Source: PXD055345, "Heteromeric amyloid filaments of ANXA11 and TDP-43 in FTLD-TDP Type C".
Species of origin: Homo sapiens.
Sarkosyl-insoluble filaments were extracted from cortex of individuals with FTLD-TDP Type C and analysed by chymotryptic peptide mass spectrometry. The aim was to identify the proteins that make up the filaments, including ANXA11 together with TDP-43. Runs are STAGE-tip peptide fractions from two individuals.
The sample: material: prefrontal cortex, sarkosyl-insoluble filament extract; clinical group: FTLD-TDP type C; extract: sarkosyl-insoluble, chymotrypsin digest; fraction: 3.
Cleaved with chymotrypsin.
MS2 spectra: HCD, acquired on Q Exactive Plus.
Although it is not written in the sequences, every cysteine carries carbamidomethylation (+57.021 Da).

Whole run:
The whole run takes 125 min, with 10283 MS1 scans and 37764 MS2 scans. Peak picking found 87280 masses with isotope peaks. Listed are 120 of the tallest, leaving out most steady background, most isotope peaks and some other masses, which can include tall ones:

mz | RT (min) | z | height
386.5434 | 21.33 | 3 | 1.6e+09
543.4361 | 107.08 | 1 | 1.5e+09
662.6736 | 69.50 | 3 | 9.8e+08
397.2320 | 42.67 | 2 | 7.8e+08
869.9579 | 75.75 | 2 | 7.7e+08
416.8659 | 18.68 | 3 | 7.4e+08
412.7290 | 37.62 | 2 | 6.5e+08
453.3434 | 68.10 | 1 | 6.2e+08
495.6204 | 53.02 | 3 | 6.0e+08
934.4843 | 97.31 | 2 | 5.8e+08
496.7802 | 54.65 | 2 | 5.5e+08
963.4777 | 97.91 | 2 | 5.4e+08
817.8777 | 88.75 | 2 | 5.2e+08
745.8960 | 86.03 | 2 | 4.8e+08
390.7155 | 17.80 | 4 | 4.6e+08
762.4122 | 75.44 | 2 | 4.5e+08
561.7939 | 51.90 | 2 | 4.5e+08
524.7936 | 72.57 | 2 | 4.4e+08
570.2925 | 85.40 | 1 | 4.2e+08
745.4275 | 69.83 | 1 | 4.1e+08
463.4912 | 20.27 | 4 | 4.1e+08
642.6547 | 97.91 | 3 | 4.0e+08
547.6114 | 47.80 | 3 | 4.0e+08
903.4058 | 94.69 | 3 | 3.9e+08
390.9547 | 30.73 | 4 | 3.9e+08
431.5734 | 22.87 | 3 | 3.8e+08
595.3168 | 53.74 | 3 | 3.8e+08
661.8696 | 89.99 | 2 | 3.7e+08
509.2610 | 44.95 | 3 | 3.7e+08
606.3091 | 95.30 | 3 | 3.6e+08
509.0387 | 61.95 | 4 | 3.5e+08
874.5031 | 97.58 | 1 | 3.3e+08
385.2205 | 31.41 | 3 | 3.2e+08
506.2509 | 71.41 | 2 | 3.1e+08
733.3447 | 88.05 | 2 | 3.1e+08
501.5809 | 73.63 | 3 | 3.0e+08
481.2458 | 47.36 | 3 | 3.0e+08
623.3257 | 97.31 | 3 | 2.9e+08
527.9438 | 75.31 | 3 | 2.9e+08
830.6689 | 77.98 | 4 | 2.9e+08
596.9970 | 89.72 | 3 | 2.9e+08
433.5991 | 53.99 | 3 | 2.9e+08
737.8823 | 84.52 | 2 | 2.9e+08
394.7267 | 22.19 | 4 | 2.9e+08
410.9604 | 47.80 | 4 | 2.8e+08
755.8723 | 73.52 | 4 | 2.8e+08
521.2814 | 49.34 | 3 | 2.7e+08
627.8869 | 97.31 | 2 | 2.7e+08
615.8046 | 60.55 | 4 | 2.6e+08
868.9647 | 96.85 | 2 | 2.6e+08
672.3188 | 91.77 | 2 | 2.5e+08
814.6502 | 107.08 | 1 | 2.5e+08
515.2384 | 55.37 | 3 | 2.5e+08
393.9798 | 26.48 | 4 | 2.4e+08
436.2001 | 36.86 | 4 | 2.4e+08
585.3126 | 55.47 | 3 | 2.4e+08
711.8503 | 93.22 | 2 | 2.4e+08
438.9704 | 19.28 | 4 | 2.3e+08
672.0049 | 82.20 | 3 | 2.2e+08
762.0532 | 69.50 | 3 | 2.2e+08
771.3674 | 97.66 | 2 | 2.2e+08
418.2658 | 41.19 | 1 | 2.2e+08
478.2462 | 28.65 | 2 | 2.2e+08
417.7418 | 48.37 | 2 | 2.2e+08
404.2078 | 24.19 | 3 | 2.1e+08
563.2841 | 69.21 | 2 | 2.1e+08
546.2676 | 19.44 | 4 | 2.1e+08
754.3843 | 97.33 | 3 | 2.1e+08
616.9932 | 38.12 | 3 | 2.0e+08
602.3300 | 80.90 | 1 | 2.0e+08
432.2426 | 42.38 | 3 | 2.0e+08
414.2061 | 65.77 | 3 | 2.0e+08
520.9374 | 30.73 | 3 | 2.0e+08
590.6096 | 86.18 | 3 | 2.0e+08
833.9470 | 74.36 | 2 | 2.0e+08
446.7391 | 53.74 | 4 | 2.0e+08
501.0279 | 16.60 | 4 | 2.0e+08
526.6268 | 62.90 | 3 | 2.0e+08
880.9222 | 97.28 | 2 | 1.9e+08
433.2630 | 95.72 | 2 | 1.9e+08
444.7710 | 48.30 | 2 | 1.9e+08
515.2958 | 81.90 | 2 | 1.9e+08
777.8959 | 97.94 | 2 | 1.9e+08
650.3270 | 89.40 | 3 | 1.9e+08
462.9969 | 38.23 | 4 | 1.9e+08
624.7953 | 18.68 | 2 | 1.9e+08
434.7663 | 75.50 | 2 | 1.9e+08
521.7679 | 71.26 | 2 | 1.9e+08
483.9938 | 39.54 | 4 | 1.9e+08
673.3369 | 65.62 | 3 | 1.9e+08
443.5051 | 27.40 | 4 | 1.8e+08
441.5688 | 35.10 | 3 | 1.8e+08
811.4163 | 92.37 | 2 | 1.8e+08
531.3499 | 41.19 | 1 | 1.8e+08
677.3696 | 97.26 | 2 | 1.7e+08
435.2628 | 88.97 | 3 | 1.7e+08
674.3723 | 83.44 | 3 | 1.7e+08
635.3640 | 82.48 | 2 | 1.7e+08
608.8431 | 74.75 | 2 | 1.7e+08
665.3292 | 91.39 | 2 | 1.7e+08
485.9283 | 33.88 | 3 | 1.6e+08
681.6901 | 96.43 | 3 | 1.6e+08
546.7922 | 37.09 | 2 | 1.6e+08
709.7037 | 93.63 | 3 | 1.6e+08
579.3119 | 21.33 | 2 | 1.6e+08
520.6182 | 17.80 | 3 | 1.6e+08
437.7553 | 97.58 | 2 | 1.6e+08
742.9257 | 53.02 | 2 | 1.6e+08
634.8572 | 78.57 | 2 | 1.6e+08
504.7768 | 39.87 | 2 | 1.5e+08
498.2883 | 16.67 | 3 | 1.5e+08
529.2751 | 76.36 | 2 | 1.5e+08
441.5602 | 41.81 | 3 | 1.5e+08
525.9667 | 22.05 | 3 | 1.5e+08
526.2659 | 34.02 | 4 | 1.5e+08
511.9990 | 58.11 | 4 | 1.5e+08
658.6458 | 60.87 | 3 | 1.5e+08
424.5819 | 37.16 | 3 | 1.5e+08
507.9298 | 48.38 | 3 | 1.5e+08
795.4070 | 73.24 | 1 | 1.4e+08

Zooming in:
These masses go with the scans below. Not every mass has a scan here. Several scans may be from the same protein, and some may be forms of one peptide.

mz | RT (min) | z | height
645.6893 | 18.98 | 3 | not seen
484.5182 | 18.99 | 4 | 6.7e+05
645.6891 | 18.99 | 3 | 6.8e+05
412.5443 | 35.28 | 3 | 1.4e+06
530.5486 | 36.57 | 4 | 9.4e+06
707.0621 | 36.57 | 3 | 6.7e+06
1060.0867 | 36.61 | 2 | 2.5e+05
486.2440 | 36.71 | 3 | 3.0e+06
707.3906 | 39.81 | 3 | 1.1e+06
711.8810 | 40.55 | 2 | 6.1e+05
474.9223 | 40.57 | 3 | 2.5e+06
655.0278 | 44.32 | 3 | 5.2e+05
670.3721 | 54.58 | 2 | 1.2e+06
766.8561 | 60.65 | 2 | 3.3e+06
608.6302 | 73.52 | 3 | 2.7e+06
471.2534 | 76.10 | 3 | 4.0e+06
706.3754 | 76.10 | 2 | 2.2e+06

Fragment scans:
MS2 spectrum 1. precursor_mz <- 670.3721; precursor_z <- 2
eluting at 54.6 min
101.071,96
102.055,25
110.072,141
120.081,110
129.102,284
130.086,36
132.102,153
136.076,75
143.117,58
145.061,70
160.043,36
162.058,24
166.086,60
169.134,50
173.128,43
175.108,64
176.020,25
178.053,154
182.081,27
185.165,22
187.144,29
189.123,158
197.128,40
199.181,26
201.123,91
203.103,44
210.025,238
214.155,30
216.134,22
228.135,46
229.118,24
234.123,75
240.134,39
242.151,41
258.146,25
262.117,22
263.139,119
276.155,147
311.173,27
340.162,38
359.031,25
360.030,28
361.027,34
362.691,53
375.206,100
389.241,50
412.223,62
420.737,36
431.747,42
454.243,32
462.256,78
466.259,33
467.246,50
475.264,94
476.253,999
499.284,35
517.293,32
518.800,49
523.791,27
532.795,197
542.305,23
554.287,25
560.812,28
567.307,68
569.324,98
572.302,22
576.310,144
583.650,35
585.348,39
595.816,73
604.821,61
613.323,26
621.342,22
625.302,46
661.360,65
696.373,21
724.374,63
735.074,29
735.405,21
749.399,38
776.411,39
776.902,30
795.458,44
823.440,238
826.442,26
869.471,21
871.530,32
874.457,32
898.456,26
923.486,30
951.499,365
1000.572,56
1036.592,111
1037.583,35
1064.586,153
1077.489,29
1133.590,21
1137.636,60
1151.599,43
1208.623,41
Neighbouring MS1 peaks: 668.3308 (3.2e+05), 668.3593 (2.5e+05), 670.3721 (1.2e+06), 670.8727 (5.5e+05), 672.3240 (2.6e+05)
Top hit: TTHERVVQISGL, 99%
Protein: Large ribosomal subunit protein mL48 (MRPL48, Q96GC5)
Fragment annotation:
101.071 → imm(Q)
102.055 → imm(E)
110.072 → imm(H)
132.102 → y1
145.061 → internal SG
173.128 → internal IS-CO
175.108 → a2
189.123 → y2
201.123 → internal IS
203.103 → b2
214.155 → internal QI-CO
228.135 → internal VQ
242.151 → internal QI
258.146 → y3-H2O
276.155 → y3
340.162 → b3
362.691 → b6++
389.241 → y4
412.223 → b7++
467.246 → b8-H2O++
476.253 → b8++
499.284 → y5-H2O
517.293 → y5
523.791 → b9-H2O++
532.795 → b9++
560.812 → y10-NH3++
567.307 → b10-H2O++
569.324 → y10++
576.310 → b10++
595.816 → b11-H2O++
604.821 → b11++
625.302 → b5
661.360 → p-H2O++
696.373 → a6
724.374 → b6
823.440 → b7
871.530 → y8
951.499 → b8
1000.572 → y9
1036.592 → a9
1064.586 → b9
1133.590 → b10-H2O
1137.636 → y10
1151.599 → b10
1208.623 → b11

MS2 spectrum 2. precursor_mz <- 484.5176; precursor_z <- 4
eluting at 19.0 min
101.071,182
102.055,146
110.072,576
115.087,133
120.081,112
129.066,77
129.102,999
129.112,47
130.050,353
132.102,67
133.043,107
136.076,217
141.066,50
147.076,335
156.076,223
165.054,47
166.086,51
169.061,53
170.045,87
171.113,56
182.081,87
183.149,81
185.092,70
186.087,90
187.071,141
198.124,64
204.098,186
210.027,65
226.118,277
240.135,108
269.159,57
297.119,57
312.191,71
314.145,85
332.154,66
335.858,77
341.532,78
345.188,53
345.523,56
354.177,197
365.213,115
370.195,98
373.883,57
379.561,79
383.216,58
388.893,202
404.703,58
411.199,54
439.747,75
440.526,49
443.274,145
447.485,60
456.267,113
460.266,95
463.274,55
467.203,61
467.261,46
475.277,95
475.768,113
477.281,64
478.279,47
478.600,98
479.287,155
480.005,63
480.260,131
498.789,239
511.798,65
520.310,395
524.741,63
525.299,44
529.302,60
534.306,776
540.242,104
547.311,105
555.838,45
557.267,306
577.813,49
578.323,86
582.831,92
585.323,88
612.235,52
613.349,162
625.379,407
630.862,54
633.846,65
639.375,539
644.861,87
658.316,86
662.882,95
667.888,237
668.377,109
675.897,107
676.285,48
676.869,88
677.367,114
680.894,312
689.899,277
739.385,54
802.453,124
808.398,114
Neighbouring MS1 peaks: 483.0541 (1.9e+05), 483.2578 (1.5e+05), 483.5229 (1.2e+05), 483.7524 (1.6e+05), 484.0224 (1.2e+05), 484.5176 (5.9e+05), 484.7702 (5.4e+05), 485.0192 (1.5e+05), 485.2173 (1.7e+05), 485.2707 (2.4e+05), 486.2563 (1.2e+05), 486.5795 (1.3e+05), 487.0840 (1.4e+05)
Top hit: RRLKEQGQAPITPQQGQ, 99%
Protein: Rho-related GTP-binding protein RhoG (RHOG, P84095)
Fragment annotation:
101.071 → imm(Q)
102.055 → imm(E)
129.066 → y1-H2O
129.112 → a1
130.050 → y1-NH3
147.076 → y1
186.087 → y2-H2O
187.071 → y2-NH3
204.098 → y2
312.191 → internal PIT
314.145 → y3-H2O
332.154 → y3
354.177 → internal PQQ
388.893 → b10+++
411.199 → internal PQQG
460.266 → b12+++
480.260 → p-NH3++++
498.789 → b8++
525.299 → b9-H2O++
534.306 → b9++
540.242 → y5-NH3
557.267 → y5
582.831 → b10++
630.862 → b11-NH3++
639.375 → b11++
658.316 → y6
680.894 → b12-H2O++
689.899 → b12++
802.453 → b14++

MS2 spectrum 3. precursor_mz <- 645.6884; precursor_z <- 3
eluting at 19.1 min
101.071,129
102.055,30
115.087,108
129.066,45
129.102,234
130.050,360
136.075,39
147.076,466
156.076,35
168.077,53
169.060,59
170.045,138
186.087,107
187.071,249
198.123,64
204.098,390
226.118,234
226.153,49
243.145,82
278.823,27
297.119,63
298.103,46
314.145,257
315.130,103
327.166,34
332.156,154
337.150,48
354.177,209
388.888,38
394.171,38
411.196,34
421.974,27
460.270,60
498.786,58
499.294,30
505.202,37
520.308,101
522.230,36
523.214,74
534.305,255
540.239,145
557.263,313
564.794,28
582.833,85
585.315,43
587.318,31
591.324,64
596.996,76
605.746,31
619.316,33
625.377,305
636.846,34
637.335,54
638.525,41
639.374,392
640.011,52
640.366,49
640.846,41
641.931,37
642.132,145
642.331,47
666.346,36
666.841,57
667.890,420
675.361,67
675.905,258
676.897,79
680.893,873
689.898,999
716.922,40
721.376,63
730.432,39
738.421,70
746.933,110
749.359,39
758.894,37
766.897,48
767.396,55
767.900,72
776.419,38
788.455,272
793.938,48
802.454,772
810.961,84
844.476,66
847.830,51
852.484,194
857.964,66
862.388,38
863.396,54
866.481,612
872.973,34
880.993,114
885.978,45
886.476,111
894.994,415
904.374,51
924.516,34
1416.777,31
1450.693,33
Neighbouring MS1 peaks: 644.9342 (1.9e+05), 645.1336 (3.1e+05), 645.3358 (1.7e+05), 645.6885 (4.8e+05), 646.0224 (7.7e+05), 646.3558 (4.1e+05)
Same neutral mass as scan 2, at another charge and at about the same time. Recurring here: scan 2's b10++, b11++, b12++, b14++, y1, y2, y3 and y5.
Top hit: RRLKEQGQAPITPQQGQ, 99%
Protein: Rho-related GTP-binding protein RhoG (RHOG, P84095)
Fragment annotation:
101.071 → imm(Q)
102.055 → imm(E)
129.066 → y1-H2O
130.050 → y1-NH3
147.076 → y1
186.087 → y2-H2O
187.071 → y2-NH3
198.123 → internal PQ-CO
204.098 → y2
226.118 → internal PQ
314.145 → y3-H2O
315.130 → y3-NH3
327.166 → internal TPQ
332.156 → y3
354.177 → internal PQQ
411.196 → internal PQQG
498.786 → b8++
534.305 → b9++
540.239 → y5-NH3
557.263 → y5
582.833 → b10++
639.374 → b11++
640.011 → p-NH3+++
680.893 → b12-H2O++
689.898 → b12++
738.421 → b13++
793.938 → b14-NH3++
802.454 → b14++
857.964 → b15-NH3++
866.481 → b15++
886.476 → b16-NH3++
894.994 → b16++

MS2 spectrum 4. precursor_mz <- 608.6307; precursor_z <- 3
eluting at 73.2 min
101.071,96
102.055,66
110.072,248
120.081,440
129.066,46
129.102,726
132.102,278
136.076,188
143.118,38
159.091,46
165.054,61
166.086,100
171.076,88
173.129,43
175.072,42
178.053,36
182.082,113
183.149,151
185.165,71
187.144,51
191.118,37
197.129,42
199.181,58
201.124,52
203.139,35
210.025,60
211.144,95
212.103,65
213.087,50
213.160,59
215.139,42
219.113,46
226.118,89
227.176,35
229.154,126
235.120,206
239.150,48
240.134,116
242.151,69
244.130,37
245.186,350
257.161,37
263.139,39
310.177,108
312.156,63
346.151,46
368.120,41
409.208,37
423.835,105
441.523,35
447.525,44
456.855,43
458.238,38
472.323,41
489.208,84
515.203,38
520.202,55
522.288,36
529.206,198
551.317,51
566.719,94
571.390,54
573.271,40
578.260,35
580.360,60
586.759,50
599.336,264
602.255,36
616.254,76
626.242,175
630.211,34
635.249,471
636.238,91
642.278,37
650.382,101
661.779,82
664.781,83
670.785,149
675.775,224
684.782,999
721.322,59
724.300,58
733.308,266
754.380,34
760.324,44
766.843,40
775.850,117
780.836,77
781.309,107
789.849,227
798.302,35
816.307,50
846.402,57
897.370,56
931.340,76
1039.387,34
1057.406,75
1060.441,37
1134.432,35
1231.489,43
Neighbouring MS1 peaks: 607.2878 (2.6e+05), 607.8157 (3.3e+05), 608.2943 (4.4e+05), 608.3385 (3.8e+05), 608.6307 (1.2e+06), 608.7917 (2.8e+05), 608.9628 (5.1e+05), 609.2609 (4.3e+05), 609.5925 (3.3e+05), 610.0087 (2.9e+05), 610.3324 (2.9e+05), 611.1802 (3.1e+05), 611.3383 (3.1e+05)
Top hit: HPEVCHHCPDVPILL picked at isotope +1, 99%
Protein: Rho-related GTP-binding protein RhoG (RHOG, P84095)
Fragment annotation:
102.055 → imm(E)
110.072 → imm(H)
132.102 → y1
227.176 → y2-H2O
235.120 → b2
245.186 → y2
312.156 → internal PDV
346.151 → b3-H2O
409.208 → internal PDVP
520.202 → b8-H2O++
529.206 → b8++
626.242 → b10-H2O++
635.249 → b10++
675.775 → b11-H2O++
684.782 → b11++
724.300 → b12-H2O++
733.308 → b12++
760.324 → b6
780.836 → b13-H2O++
789.849 → b13++
846.402 → b14++
897.370 → b7
1039.387 → b8-H2O
1057.406 → b8

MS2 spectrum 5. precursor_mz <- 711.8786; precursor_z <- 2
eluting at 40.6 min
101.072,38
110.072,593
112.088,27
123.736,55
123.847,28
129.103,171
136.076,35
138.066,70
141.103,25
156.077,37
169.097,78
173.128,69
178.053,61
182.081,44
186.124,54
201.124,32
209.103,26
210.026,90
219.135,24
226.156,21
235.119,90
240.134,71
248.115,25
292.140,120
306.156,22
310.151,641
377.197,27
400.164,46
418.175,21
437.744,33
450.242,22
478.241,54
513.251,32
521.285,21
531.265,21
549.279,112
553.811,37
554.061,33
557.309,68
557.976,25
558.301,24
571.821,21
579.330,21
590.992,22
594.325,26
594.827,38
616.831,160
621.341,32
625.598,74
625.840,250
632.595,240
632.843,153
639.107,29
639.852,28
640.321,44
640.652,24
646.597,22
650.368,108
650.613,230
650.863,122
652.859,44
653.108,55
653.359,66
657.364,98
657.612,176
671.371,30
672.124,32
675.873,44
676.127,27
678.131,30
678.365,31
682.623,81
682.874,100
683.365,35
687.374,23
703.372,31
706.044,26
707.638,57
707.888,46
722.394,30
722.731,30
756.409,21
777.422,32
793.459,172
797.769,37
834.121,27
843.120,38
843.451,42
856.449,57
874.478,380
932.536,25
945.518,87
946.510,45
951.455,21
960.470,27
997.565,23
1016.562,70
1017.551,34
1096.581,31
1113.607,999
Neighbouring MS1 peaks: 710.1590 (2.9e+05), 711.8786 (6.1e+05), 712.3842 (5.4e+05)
Top hit: TAHPAAPGPVSRVY, 99%
Protein: SUN domain-containing protein 1 (SUN1, O94901)
Fragment annotation:
110.072 → imm(H)
112.088 → imm(R-NH3)
136.076 → imm(Y)
141.103 → internal PA-CO
169.097 → internal PA
182.081 → y1
209.103 → internal AH
235.119 → internal HP
240.134 → internal PAA
292.140 → b3-H2O
306.156 → internal AHP
310.151 → b3
377.197 → internal AHPA
437.744 → y8++
450.242 → b10++
478.241 → b5
521.285 → a6
531.265 → b6-H2O
549.279 → b6
557.309 → y11++
616.831 → y12-H2O++
621.341 → b13++
625.840 → y12++
703.372 → p-NH3++
777.422 → y7
874.478 → y8
945.518 → y9
1016.562 → y10
1096.581 → y11-NH3
1113.607 → y11

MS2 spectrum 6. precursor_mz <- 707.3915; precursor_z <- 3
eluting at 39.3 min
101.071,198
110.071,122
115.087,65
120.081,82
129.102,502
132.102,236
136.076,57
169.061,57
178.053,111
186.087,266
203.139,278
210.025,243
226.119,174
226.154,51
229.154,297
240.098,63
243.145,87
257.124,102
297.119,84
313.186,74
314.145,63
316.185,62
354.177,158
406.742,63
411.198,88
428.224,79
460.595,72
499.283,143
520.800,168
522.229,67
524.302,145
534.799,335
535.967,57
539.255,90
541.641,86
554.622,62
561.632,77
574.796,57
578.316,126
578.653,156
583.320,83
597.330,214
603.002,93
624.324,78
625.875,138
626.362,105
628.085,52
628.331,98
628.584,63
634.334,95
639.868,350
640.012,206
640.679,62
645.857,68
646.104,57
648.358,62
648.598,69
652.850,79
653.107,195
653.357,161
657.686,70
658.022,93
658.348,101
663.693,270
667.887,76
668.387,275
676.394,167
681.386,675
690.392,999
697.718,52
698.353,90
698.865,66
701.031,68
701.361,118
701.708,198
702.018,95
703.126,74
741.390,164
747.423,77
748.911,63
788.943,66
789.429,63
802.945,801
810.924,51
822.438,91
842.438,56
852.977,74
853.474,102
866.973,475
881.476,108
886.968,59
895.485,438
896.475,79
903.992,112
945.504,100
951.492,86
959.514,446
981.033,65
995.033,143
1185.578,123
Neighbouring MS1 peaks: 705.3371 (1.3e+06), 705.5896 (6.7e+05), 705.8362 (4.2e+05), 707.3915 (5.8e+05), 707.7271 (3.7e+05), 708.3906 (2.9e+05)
Top hit: RRLKEQ[Deamidated]GQAPITPQQGQAL, 80% or RRLKEQGQ[Deamidated]APITPQQGQAL, 10%
Localization is not certain.
Protein: Rho-related GTP-binding protein RhoG (RHOG, P84095)
Fragment annotation, taking the likeliest candidate:
101.071 → imm(Q)
132.102 → y1
203.139 → y2
257.124 → internal GQA
313.186 → y3-H2O
314.145 → internal QQG
354.177 → internal PQQ
406.742 → b6++
411.198 → internal PQQG
499.283 → b8++
534.799 → b9++
539.255 → internal PQQGQ
583.320 → b10++
639.868 → b11++
681.386 → b12-H2O++
690.392 → b12++
701.708 → p-NH3+++
741.390 → y7
802.945 → b14++
842.438 → y8
866.973 → b15++
886.968 → b16-NH3++
895.485 → b16++
959.514 → b17++
995.033 → b18++

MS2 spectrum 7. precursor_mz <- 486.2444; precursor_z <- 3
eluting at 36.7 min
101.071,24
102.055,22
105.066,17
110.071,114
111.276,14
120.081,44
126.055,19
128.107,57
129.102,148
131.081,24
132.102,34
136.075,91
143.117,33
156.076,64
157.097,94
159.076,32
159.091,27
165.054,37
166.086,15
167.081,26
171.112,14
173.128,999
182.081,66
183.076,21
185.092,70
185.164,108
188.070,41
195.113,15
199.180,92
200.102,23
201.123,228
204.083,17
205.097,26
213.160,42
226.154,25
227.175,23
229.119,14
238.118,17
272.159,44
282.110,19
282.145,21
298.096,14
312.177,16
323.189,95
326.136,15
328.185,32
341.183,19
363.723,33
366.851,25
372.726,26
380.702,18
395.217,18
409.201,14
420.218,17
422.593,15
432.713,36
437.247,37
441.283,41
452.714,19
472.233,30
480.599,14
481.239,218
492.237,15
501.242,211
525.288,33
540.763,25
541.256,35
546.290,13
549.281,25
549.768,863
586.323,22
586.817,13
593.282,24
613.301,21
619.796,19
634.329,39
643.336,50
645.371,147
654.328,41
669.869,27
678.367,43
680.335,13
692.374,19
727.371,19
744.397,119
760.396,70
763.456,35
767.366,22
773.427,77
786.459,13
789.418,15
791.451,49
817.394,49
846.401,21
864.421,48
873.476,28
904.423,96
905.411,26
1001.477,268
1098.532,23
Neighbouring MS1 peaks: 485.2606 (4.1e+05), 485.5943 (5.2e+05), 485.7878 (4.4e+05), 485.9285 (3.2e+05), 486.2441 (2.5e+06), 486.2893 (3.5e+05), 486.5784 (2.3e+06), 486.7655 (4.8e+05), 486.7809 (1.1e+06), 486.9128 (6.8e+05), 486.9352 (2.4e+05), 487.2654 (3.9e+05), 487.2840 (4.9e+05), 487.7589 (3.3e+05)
Top hit: SIASPPSYENVRH, 99%
Protein: Rho-related GTP-binding protein RhoG (RHOG, P84095)
Fragment annotation:
102.055 → imm(E)
110.071 → imm(H)
131.081 → internal AS-CO
136.075 → imm(Y)
156.076 → y1
157.097 → internal SP-CO
159.076 → internal AS
167.081 → internal SP-H2O
173.128 → a2
185.092 → internal SP
195.113 → internal PP
201.123 → b2
272.159 → b3
282.145 → internal SPP
312.177 → y2
341.183 → b4-H2O
409.201 → y6++
452.714 → y7++
492.237 → y8-H2O++
501.242 → y8++
525.288 → y4
540.763 → y9-H2O++
541.256 → y9-NH3++
549.768 → y9++
593.282 → y10++
619.796 → y11-H2O++
654.328 → y5
817.394 → y6
904.423 → y7
1001.477 → y8
1098.532 → y9

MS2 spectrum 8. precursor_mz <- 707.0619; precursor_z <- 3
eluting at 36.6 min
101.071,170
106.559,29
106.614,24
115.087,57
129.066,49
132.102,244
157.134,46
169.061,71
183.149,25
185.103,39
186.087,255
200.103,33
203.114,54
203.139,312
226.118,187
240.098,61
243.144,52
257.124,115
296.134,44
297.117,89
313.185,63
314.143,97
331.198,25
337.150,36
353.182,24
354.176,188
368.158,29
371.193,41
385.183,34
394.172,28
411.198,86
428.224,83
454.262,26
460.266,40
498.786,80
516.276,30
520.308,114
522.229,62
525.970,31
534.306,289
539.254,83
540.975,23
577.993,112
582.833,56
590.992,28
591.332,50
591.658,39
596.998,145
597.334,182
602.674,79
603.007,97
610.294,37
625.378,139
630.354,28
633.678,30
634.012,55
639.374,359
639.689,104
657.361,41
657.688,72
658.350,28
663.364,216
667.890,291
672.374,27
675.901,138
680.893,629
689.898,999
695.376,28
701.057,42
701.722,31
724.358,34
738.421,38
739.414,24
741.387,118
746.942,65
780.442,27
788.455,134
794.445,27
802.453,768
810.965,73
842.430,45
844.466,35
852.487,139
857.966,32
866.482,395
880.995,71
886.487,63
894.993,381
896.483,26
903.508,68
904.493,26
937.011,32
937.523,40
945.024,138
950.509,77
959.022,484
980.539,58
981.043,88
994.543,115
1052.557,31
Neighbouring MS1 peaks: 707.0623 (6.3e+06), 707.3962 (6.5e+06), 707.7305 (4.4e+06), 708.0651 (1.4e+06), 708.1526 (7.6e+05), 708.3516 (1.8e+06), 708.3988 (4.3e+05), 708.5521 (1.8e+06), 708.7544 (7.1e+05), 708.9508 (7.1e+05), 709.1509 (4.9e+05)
Relative to scan 3, this peptide measures about 184.12 Da heavier. The peaks in common include scan 3's b9++, b10++, b11++, b12++, b13++, b14++, b15++ and b16++. Shifted by that mass: scan 3's y1 to 331.198 (y3 here), y3 to 516.276 (y5 here), y5 to 741.387 (y7 here).
Top hit: RRLKEQGQAPITPQQGQAL, 99%
Protein: Rho-related GTP-binding protein RhoG (RHOG, P84095)
Fragment annotation:
101.071 → imm(Q)
132.102 → y1
186.087 → internal QG
200.103 → internal QA
203.139 → y2
226.118 → internal PQ
257.124 → internal QQ
313.185 → y3-H2O
314.143 → internal QGQ
331.198 → y3
354.176 → internal PQQ
371.193 → y4-NH3
385.183 → internal QGQA
411.198 → internal PQQG
498.786 → b8++
516.276 → y5
534.306 → b9++
539.254 → internal PQQGQ
582.833 → b10++
610.294 → internal PQQGQA
639.374 → b11++
680.893 → b12-H2O++
689.898 → b12++
701.057 → p-H2O+++
724.358 → y7-NH3
738.421 → b13++
741.387 → y7
802.453 → b14++
842.430 → y8
857.966 → b15-NH3++
866.482 → b15++
886.487 → b16-NH3++
894.993 → b16++
950.509 → b17-NH3++
959.022 → b17++
994.543 → b18++

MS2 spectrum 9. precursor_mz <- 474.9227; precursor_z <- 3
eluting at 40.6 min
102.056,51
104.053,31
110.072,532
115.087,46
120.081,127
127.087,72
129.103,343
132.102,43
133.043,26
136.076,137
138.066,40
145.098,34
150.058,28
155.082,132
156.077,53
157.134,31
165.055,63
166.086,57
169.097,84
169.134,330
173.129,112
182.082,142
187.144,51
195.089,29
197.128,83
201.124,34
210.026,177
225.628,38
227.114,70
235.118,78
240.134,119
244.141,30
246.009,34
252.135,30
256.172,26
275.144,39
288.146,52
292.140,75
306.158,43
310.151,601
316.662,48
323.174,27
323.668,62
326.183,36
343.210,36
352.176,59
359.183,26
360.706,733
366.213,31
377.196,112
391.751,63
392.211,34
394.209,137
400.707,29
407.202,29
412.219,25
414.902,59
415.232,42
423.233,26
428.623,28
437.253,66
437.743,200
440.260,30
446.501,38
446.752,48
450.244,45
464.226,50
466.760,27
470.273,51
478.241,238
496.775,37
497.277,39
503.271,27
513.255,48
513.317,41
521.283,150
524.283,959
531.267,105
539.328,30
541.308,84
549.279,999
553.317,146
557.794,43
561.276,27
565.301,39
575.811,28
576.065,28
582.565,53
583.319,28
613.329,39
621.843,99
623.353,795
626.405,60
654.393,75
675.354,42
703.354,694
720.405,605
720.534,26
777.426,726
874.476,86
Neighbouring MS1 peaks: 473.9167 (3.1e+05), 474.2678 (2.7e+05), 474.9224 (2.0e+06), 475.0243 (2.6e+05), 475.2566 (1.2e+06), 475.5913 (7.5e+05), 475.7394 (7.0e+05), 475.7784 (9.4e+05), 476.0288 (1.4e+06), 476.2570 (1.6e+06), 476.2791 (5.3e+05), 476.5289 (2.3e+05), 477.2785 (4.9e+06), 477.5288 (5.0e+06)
Same neutral mass as scan 5, in a different charge state and at about the same time. Recurring here: that scan's b3, b5, b6, b10++, y1, y7, y8 and y8++.
Top hit: TAHPAAPGPVSRVY, 99%
Protein: SUN domain-containing protein 1 (SUN1, O94901)
Fragment annotation:
110.072 → imm(H)
136.076 → imm(Y)
145.098 → a2
155.082 → b2-H2O
169.097 → internal PA
169.134 → internal PV-CO
182.082 → y1
197.128 → internal PV
235.118 → internal HP
240.134 → internal PAA
244.141 → internal SR
252.135 → internal PGP
275.144 → b6++
292.140 → b3-H2O
306.158 → internal AHP
310.151 → b3
323.174 → internal APGP
323.668 → b7++
343.210 → internal VSR
352.176 → b8++
360.706 → y6++
377.196 → internal AHPA
394.209 → internal PAAPG
400.707 → b9++
407.202 → b4
437.253 → y3
437.743 → y8++
440.260 → internal PVSR
450.244 → b10++
478.241 → b5
521.283 → a6
524.283 → y4
531.267 → b6-H2O
539.328 → internal PVSRV
549.279 → b6
623.353 → y5
675.354 → a8
703.354 → b8
720.405 → y6
777.426 → y7
874.476 → y8

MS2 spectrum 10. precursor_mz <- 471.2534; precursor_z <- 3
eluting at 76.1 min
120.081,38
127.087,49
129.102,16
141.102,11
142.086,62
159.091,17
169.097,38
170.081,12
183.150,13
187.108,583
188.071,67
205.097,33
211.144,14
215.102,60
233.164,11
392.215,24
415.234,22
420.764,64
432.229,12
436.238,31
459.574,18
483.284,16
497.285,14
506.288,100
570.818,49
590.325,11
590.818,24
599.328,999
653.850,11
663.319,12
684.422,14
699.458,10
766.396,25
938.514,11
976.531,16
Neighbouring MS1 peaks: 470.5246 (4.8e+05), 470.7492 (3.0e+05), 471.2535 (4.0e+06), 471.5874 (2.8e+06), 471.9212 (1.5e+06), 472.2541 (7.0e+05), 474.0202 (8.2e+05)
Top hit: DVGGQDRIRPLW, 99%
Protein: ADP-ribosylation factor 4 (ARF4, P18085)
Fragment annotation:
159.091 → imm(W)
183.150 → internal PL-CO
187.108 → a2
205.097 → y1
211.144 → internal PL
215.102 → b2
415.234 → y3
420.764 → y6++
570.818 → y9++
590.325 → y10-H2O++
590.818 → y10-NH3++
599.328 → y10++
684.422 → y5
938.514 → y7-NH3

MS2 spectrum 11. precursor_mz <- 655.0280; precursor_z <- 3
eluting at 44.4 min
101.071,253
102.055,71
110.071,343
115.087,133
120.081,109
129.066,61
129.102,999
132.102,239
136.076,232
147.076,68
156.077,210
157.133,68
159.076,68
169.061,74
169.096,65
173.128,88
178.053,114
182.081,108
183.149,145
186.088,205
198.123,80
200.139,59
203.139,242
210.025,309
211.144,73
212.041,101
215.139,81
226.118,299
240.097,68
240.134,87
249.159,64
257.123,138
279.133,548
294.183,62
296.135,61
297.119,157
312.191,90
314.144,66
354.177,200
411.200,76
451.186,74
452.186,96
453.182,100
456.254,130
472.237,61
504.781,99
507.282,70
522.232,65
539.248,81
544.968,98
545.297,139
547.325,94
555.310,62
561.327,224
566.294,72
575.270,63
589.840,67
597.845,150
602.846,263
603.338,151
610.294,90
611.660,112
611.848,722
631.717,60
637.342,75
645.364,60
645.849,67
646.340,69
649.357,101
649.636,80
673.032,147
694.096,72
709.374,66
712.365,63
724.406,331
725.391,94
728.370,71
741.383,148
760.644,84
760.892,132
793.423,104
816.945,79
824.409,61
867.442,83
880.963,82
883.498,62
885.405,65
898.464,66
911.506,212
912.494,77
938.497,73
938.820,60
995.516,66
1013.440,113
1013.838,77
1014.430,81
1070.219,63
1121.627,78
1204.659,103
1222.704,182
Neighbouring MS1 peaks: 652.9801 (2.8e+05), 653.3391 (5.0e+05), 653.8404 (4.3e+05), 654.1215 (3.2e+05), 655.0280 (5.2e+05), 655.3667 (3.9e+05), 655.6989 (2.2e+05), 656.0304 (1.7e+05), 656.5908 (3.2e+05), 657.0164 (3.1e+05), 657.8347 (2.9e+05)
Relative to scan 8, this peptide measures about 156.10 Da lighter. Shared peaks include that scan's y1, y2 and y7. Moved by the same mass, divided by the ion's charge: that scan's b9++ to 456.254 (b8++ here), b10++ to 504.781 (b9++ here), b11++ to 561.327 (b10++ here), b12++ to 611.848 (b11++ here), b14++ to 724.406 (b13++ here).
Top hit: RLKEQGQAPITPQQGQAL, 90%
Protein: Rho-related GTP-binding protein RhoG (RHOG, P84095)
Fragment annotation:
101.071 → imm(Q)
102.055 → imm(E)
132.102 → y1
203.139 → y2
257.123 → internal GQA
294.183 → internal PIT-H2O
312.191 → internal PIT
314.144 → internal QGQ
354.177 → internal PQQ
411.200 → internal PQQG
456.254 → b8++
504.781 → b9++
561.327 → b10++
602.846 → b11-H2O++
603.338 → b11-NH3++
610.294 → internal PQQGQA
611.848 → b11++
649.357 → p-NH3+++
724.406 → b13++
741.383 → y7
816.945 → b15++
880.963 → b16++
911.506 → b8
938.497 → y9-NH3
1121.627 → b10
1204.659 → b11-H2O
1222.704 → b11

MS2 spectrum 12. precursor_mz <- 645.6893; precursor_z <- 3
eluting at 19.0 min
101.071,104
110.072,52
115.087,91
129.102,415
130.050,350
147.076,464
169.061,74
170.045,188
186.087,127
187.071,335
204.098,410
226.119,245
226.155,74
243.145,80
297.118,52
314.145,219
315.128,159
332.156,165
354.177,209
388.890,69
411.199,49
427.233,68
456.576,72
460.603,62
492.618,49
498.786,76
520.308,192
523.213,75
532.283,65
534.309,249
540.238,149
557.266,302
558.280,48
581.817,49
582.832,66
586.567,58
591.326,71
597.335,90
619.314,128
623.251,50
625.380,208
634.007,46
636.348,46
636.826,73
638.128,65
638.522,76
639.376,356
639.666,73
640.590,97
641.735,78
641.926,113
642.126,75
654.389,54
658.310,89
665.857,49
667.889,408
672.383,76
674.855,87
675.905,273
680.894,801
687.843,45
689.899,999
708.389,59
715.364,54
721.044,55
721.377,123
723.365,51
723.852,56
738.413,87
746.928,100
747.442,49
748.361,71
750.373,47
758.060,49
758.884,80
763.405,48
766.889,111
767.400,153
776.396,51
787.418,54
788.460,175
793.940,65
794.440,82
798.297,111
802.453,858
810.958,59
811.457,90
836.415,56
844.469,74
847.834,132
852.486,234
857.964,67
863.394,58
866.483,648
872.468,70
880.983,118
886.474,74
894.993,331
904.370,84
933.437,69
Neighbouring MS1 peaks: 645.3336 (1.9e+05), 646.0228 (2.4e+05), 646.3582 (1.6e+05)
Same precursor as scan 3 and at about the same time. Shared peaks include scan 3's b12++, b14++, b15++, b16++, y1, y2, y3 and y5.
Top hit: RRLKEQGQAPITPQQGQ, 99%
Protein: Rho-related GTP-binding protein RhoG (RHOG, P84095)
Fragment annotation:
101.071 → imm(Q)
130.050 → y1-NH3
147.076 → y1
186.087 → y2-H2O
187.071 → y2-NH3
204.098 → y2
226.119 → internal PQ
314.145 → y3-H2O
315.128 → y3-NH3
332.156 → y3
354.177 → internal PQQ
411.199 → internal PQQG
498.786 → b8++
534.309 → b9++
540.238 → y5-NH3
557.266 → y5
582.832 → b10++
639.376 → b11++
658.310 → y6
680.894 → b12-H2O++
689.899 → b12++
793.940 → b14-NH3++
794.440 → b14-NH3++ isotope
802.453 → b14++
857.964 → b15-NH3++
866.483 → b15++
886.474 → b16-NH3++
894.993 → b16++

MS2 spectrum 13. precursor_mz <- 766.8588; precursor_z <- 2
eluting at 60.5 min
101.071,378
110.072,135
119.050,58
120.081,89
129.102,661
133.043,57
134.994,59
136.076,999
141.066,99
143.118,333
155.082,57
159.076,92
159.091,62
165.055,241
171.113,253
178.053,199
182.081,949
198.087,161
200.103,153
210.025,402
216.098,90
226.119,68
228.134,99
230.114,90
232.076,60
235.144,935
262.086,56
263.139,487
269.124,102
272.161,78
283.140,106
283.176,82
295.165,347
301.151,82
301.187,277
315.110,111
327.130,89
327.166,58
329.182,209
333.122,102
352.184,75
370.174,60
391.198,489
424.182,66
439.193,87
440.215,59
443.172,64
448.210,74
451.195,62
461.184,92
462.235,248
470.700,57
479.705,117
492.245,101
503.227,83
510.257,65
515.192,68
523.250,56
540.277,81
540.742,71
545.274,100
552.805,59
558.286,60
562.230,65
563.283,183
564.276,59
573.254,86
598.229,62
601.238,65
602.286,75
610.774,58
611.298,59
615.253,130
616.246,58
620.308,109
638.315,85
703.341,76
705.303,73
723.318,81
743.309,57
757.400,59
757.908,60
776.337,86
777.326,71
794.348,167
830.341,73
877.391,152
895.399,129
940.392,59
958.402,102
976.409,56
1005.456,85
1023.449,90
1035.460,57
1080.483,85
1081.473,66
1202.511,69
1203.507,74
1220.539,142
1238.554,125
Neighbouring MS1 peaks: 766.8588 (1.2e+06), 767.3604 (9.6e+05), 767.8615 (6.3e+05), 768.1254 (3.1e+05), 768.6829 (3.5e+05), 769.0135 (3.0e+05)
Top hit: YVQATCATQGTGLY, 99%
Protein: ADP-ribosylation factor 4 (ARF4, P18085) (or a close relative)
Fragment annotation:
101.071 → imm(Q)
133.043 → imm(C(cam))
136.076 → imm(Y)
141.066 → internal GT-H2O
143.118 → internal GL-CO
159.076 → internal GT
171.113 → internal GL
182.081 → y1
198.087 → internal GTG-H2O
200.103 → internal QA
216.098 → internal GTG
228.134 → internal VQ
230.114 → internal TQ
232.076 → internal CA
235.144 → a2
262.086 → internal TC
263.139 → b2
272.161 → internal TGL
283.140 → internal QAT-H2O
295.165 → y2
301.151 → internal QAT
329.182 → internal GTGL
333.122 → internal ATC
352.184 → y3
391.198 → b3
461.184 → internal QATC
462.235 → b4
492.245 → y5-H2O
510.257 → y5
545.274 → b5-H2O
563.283 → b5
620.308 → y6-H2O
638.315 → y6
705.303 → b6-H2O
723.318 → b6
776.337 → b7-H2O
777.326 → b7-NH3
794.348 → b7
877.391 → b8-H2O
895.399 → b8
1005.456 → b9-H2O
1023.449 → b9
1080.483 → b10
1220.539 → b12-H2O
1238.554 → b12

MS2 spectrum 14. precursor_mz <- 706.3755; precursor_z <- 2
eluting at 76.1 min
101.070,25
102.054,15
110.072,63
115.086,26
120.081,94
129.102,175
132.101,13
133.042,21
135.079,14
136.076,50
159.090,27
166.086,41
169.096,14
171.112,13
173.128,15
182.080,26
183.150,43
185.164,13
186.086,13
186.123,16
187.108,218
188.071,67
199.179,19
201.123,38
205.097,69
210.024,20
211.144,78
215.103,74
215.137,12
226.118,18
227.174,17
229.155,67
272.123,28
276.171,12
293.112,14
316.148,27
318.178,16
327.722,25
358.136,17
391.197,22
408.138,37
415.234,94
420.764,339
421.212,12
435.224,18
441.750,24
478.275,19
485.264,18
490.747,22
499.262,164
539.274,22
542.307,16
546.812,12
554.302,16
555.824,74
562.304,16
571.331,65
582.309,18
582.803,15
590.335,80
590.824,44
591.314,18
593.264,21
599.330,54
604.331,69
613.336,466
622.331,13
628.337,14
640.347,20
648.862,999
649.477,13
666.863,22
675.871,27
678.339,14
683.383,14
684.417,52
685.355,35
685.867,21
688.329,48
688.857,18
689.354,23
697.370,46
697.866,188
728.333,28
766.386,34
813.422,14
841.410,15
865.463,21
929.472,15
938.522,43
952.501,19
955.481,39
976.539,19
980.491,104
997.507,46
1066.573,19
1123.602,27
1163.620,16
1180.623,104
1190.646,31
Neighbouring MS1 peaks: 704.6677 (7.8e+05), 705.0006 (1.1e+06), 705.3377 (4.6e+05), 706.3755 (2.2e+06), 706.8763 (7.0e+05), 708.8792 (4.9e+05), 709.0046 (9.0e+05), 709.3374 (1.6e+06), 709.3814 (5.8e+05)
Same neutral mass as scan 10, at another charge and at about the same time. Shared peaks include that scan's b2, y1, y3, y5, y6++ and y10++.
Top hit: DVGGQDRIRPLW, 99%
Protein: ADP-ribosylation factor 4 (ARF4, P18085)
Fragment annotation:
101.070 → imm(Q)
159.090 → imm(W)
183.150 → internal PL-CO
186.086 → internal GQ
187.108 → a2
205.097 → y1
211.144 → internal PL
215.103 → b2
272.123 → b3
318.178 → y2
358.136 → internal GGQD
415.234 → y3
420.764 → y6++
421.212 → b8++
478.275 → y7++
490.747 → b9-NH3++
499.262 → b9++
539.274 → b10-NH3++
542.307 → y8++
554.302 → y4-NH3
562.304 → y9-NH3++
571.331 → y4
599.330 → y10++
604.331 → b11++
640.347 → y11-NH3++
648.862 → y11++
684.417 → y5
697.370 → p-H2O++
697.866 → p-NH3++
728.333 → b7
813.422 → a8
841.410 → b8
938.522 → y7-NH3
980.491 → b9-NH3
1066.573 → y8-NH3
1123.602 → y9-NH3
1180.623 → y10-NH3

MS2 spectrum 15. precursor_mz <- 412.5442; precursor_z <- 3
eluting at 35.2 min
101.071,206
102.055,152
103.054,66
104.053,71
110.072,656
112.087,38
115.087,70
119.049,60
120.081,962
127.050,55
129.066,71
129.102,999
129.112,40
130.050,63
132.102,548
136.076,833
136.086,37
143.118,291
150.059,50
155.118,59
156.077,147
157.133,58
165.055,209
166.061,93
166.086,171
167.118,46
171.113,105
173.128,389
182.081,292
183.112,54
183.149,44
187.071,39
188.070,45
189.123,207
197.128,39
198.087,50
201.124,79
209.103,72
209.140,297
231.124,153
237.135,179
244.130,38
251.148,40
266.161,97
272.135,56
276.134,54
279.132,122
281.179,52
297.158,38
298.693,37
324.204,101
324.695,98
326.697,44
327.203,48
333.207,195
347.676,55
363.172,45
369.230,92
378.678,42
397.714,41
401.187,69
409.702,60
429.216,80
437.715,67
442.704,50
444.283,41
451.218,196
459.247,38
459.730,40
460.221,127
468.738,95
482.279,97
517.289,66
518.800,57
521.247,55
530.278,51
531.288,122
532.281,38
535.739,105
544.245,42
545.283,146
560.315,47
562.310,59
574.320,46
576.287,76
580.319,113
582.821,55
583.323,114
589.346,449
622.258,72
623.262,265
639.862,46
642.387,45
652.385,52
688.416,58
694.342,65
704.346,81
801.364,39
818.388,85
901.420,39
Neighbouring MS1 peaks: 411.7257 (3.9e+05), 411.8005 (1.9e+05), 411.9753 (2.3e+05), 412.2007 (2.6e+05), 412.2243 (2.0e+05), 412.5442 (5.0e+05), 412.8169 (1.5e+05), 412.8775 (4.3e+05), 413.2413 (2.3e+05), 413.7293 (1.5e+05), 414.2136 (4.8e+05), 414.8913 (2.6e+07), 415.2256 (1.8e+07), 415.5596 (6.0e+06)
Top hit: KHYFQNTQGL, 99%
Protein: ADP-ribosylation factor 4 (ARF4, P18085)
Fragment annotation:
101.071 → imm(Q)
110.072 → imm(H)
120.081 → imm(F)
132.102 → y1
136.076 → imm(Y)
171.113 → y2-H2O
189.123 → y2
266.161 → b2
401.187 → b6-NH3++
409.702 → b6++
429.216 → b3
451.218 → b7-H2O++
460.221 → b7++
532.281 → y5
544.245 → b9-NH3++
576.287 → b4
704.346 → b5
801.364 → b6-NH3
818.388 → b6
901.420 → b7-H2O

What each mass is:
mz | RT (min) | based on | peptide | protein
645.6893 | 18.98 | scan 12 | RRLKEQGQAPITPQQGQ | RHOG
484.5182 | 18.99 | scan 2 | RRLKEQGQAPITPQQGQ | RHOG
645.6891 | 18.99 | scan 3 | RRLKEQGQAPITPQQGQ | RHOG
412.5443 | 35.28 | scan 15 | KHYFQNTQGL | ARF4
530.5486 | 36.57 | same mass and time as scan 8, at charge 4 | RRLKEQGQAPITPQQGQAL | RHOG
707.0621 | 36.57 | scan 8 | RRLKEQGQAPITPQQGQAL | RHOG
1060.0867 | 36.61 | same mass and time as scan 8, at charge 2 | RRLKEQGQAPITPQQGQAL | RHOG
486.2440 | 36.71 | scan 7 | SIASPPSYENVRH | RHOG
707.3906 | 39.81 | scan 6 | RRLKEQ[Deamidated]GQAPITPQQGQAL (site uncertain) | RHOG
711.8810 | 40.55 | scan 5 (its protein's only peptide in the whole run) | TAHPAAPGPVSRVY | SUN1 (rests on one peptide)
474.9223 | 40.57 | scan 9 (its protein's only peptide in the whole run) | TAHPAAPGPVSRVY | SUN1 (rests on one peptide)
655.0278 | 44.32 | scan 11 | RLKEQGQAPITPQQGQAL | RHOG
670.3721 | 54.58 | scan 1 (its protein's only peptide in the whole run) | TTHERVVQISGL | MRPL48 (rests on one peptide)
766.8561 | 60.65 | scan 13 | YVQATCATQGTGLY | ARF4 (or a close relative)
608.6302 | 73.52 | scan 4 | HPEVCHHCPDVPILL picked at isotope +1 | RHOG
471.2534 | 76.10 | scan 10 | DVGGQDRIRPLW | ARF4
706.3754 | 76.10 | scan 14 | DVGGQDRIRPLW | ARF4

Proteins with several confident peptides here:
- Scans 2, 3, 4, 6, 7, 8, 11 and 12: 5 peptides of Rho-related GTP-binding protein RhoG (RHOG, P84095). These scans cover residues 83-95, 98-112 and 127-145 of its 191 residues.
- Scans 10, 13, 14 and 15: 3 peptides of ADP-ribosylation factor 4 (ARF4, P18085). These scans cover residues 67-88 and 154-167 of its 180 residues. 1 of the peptides could also come from a close relative.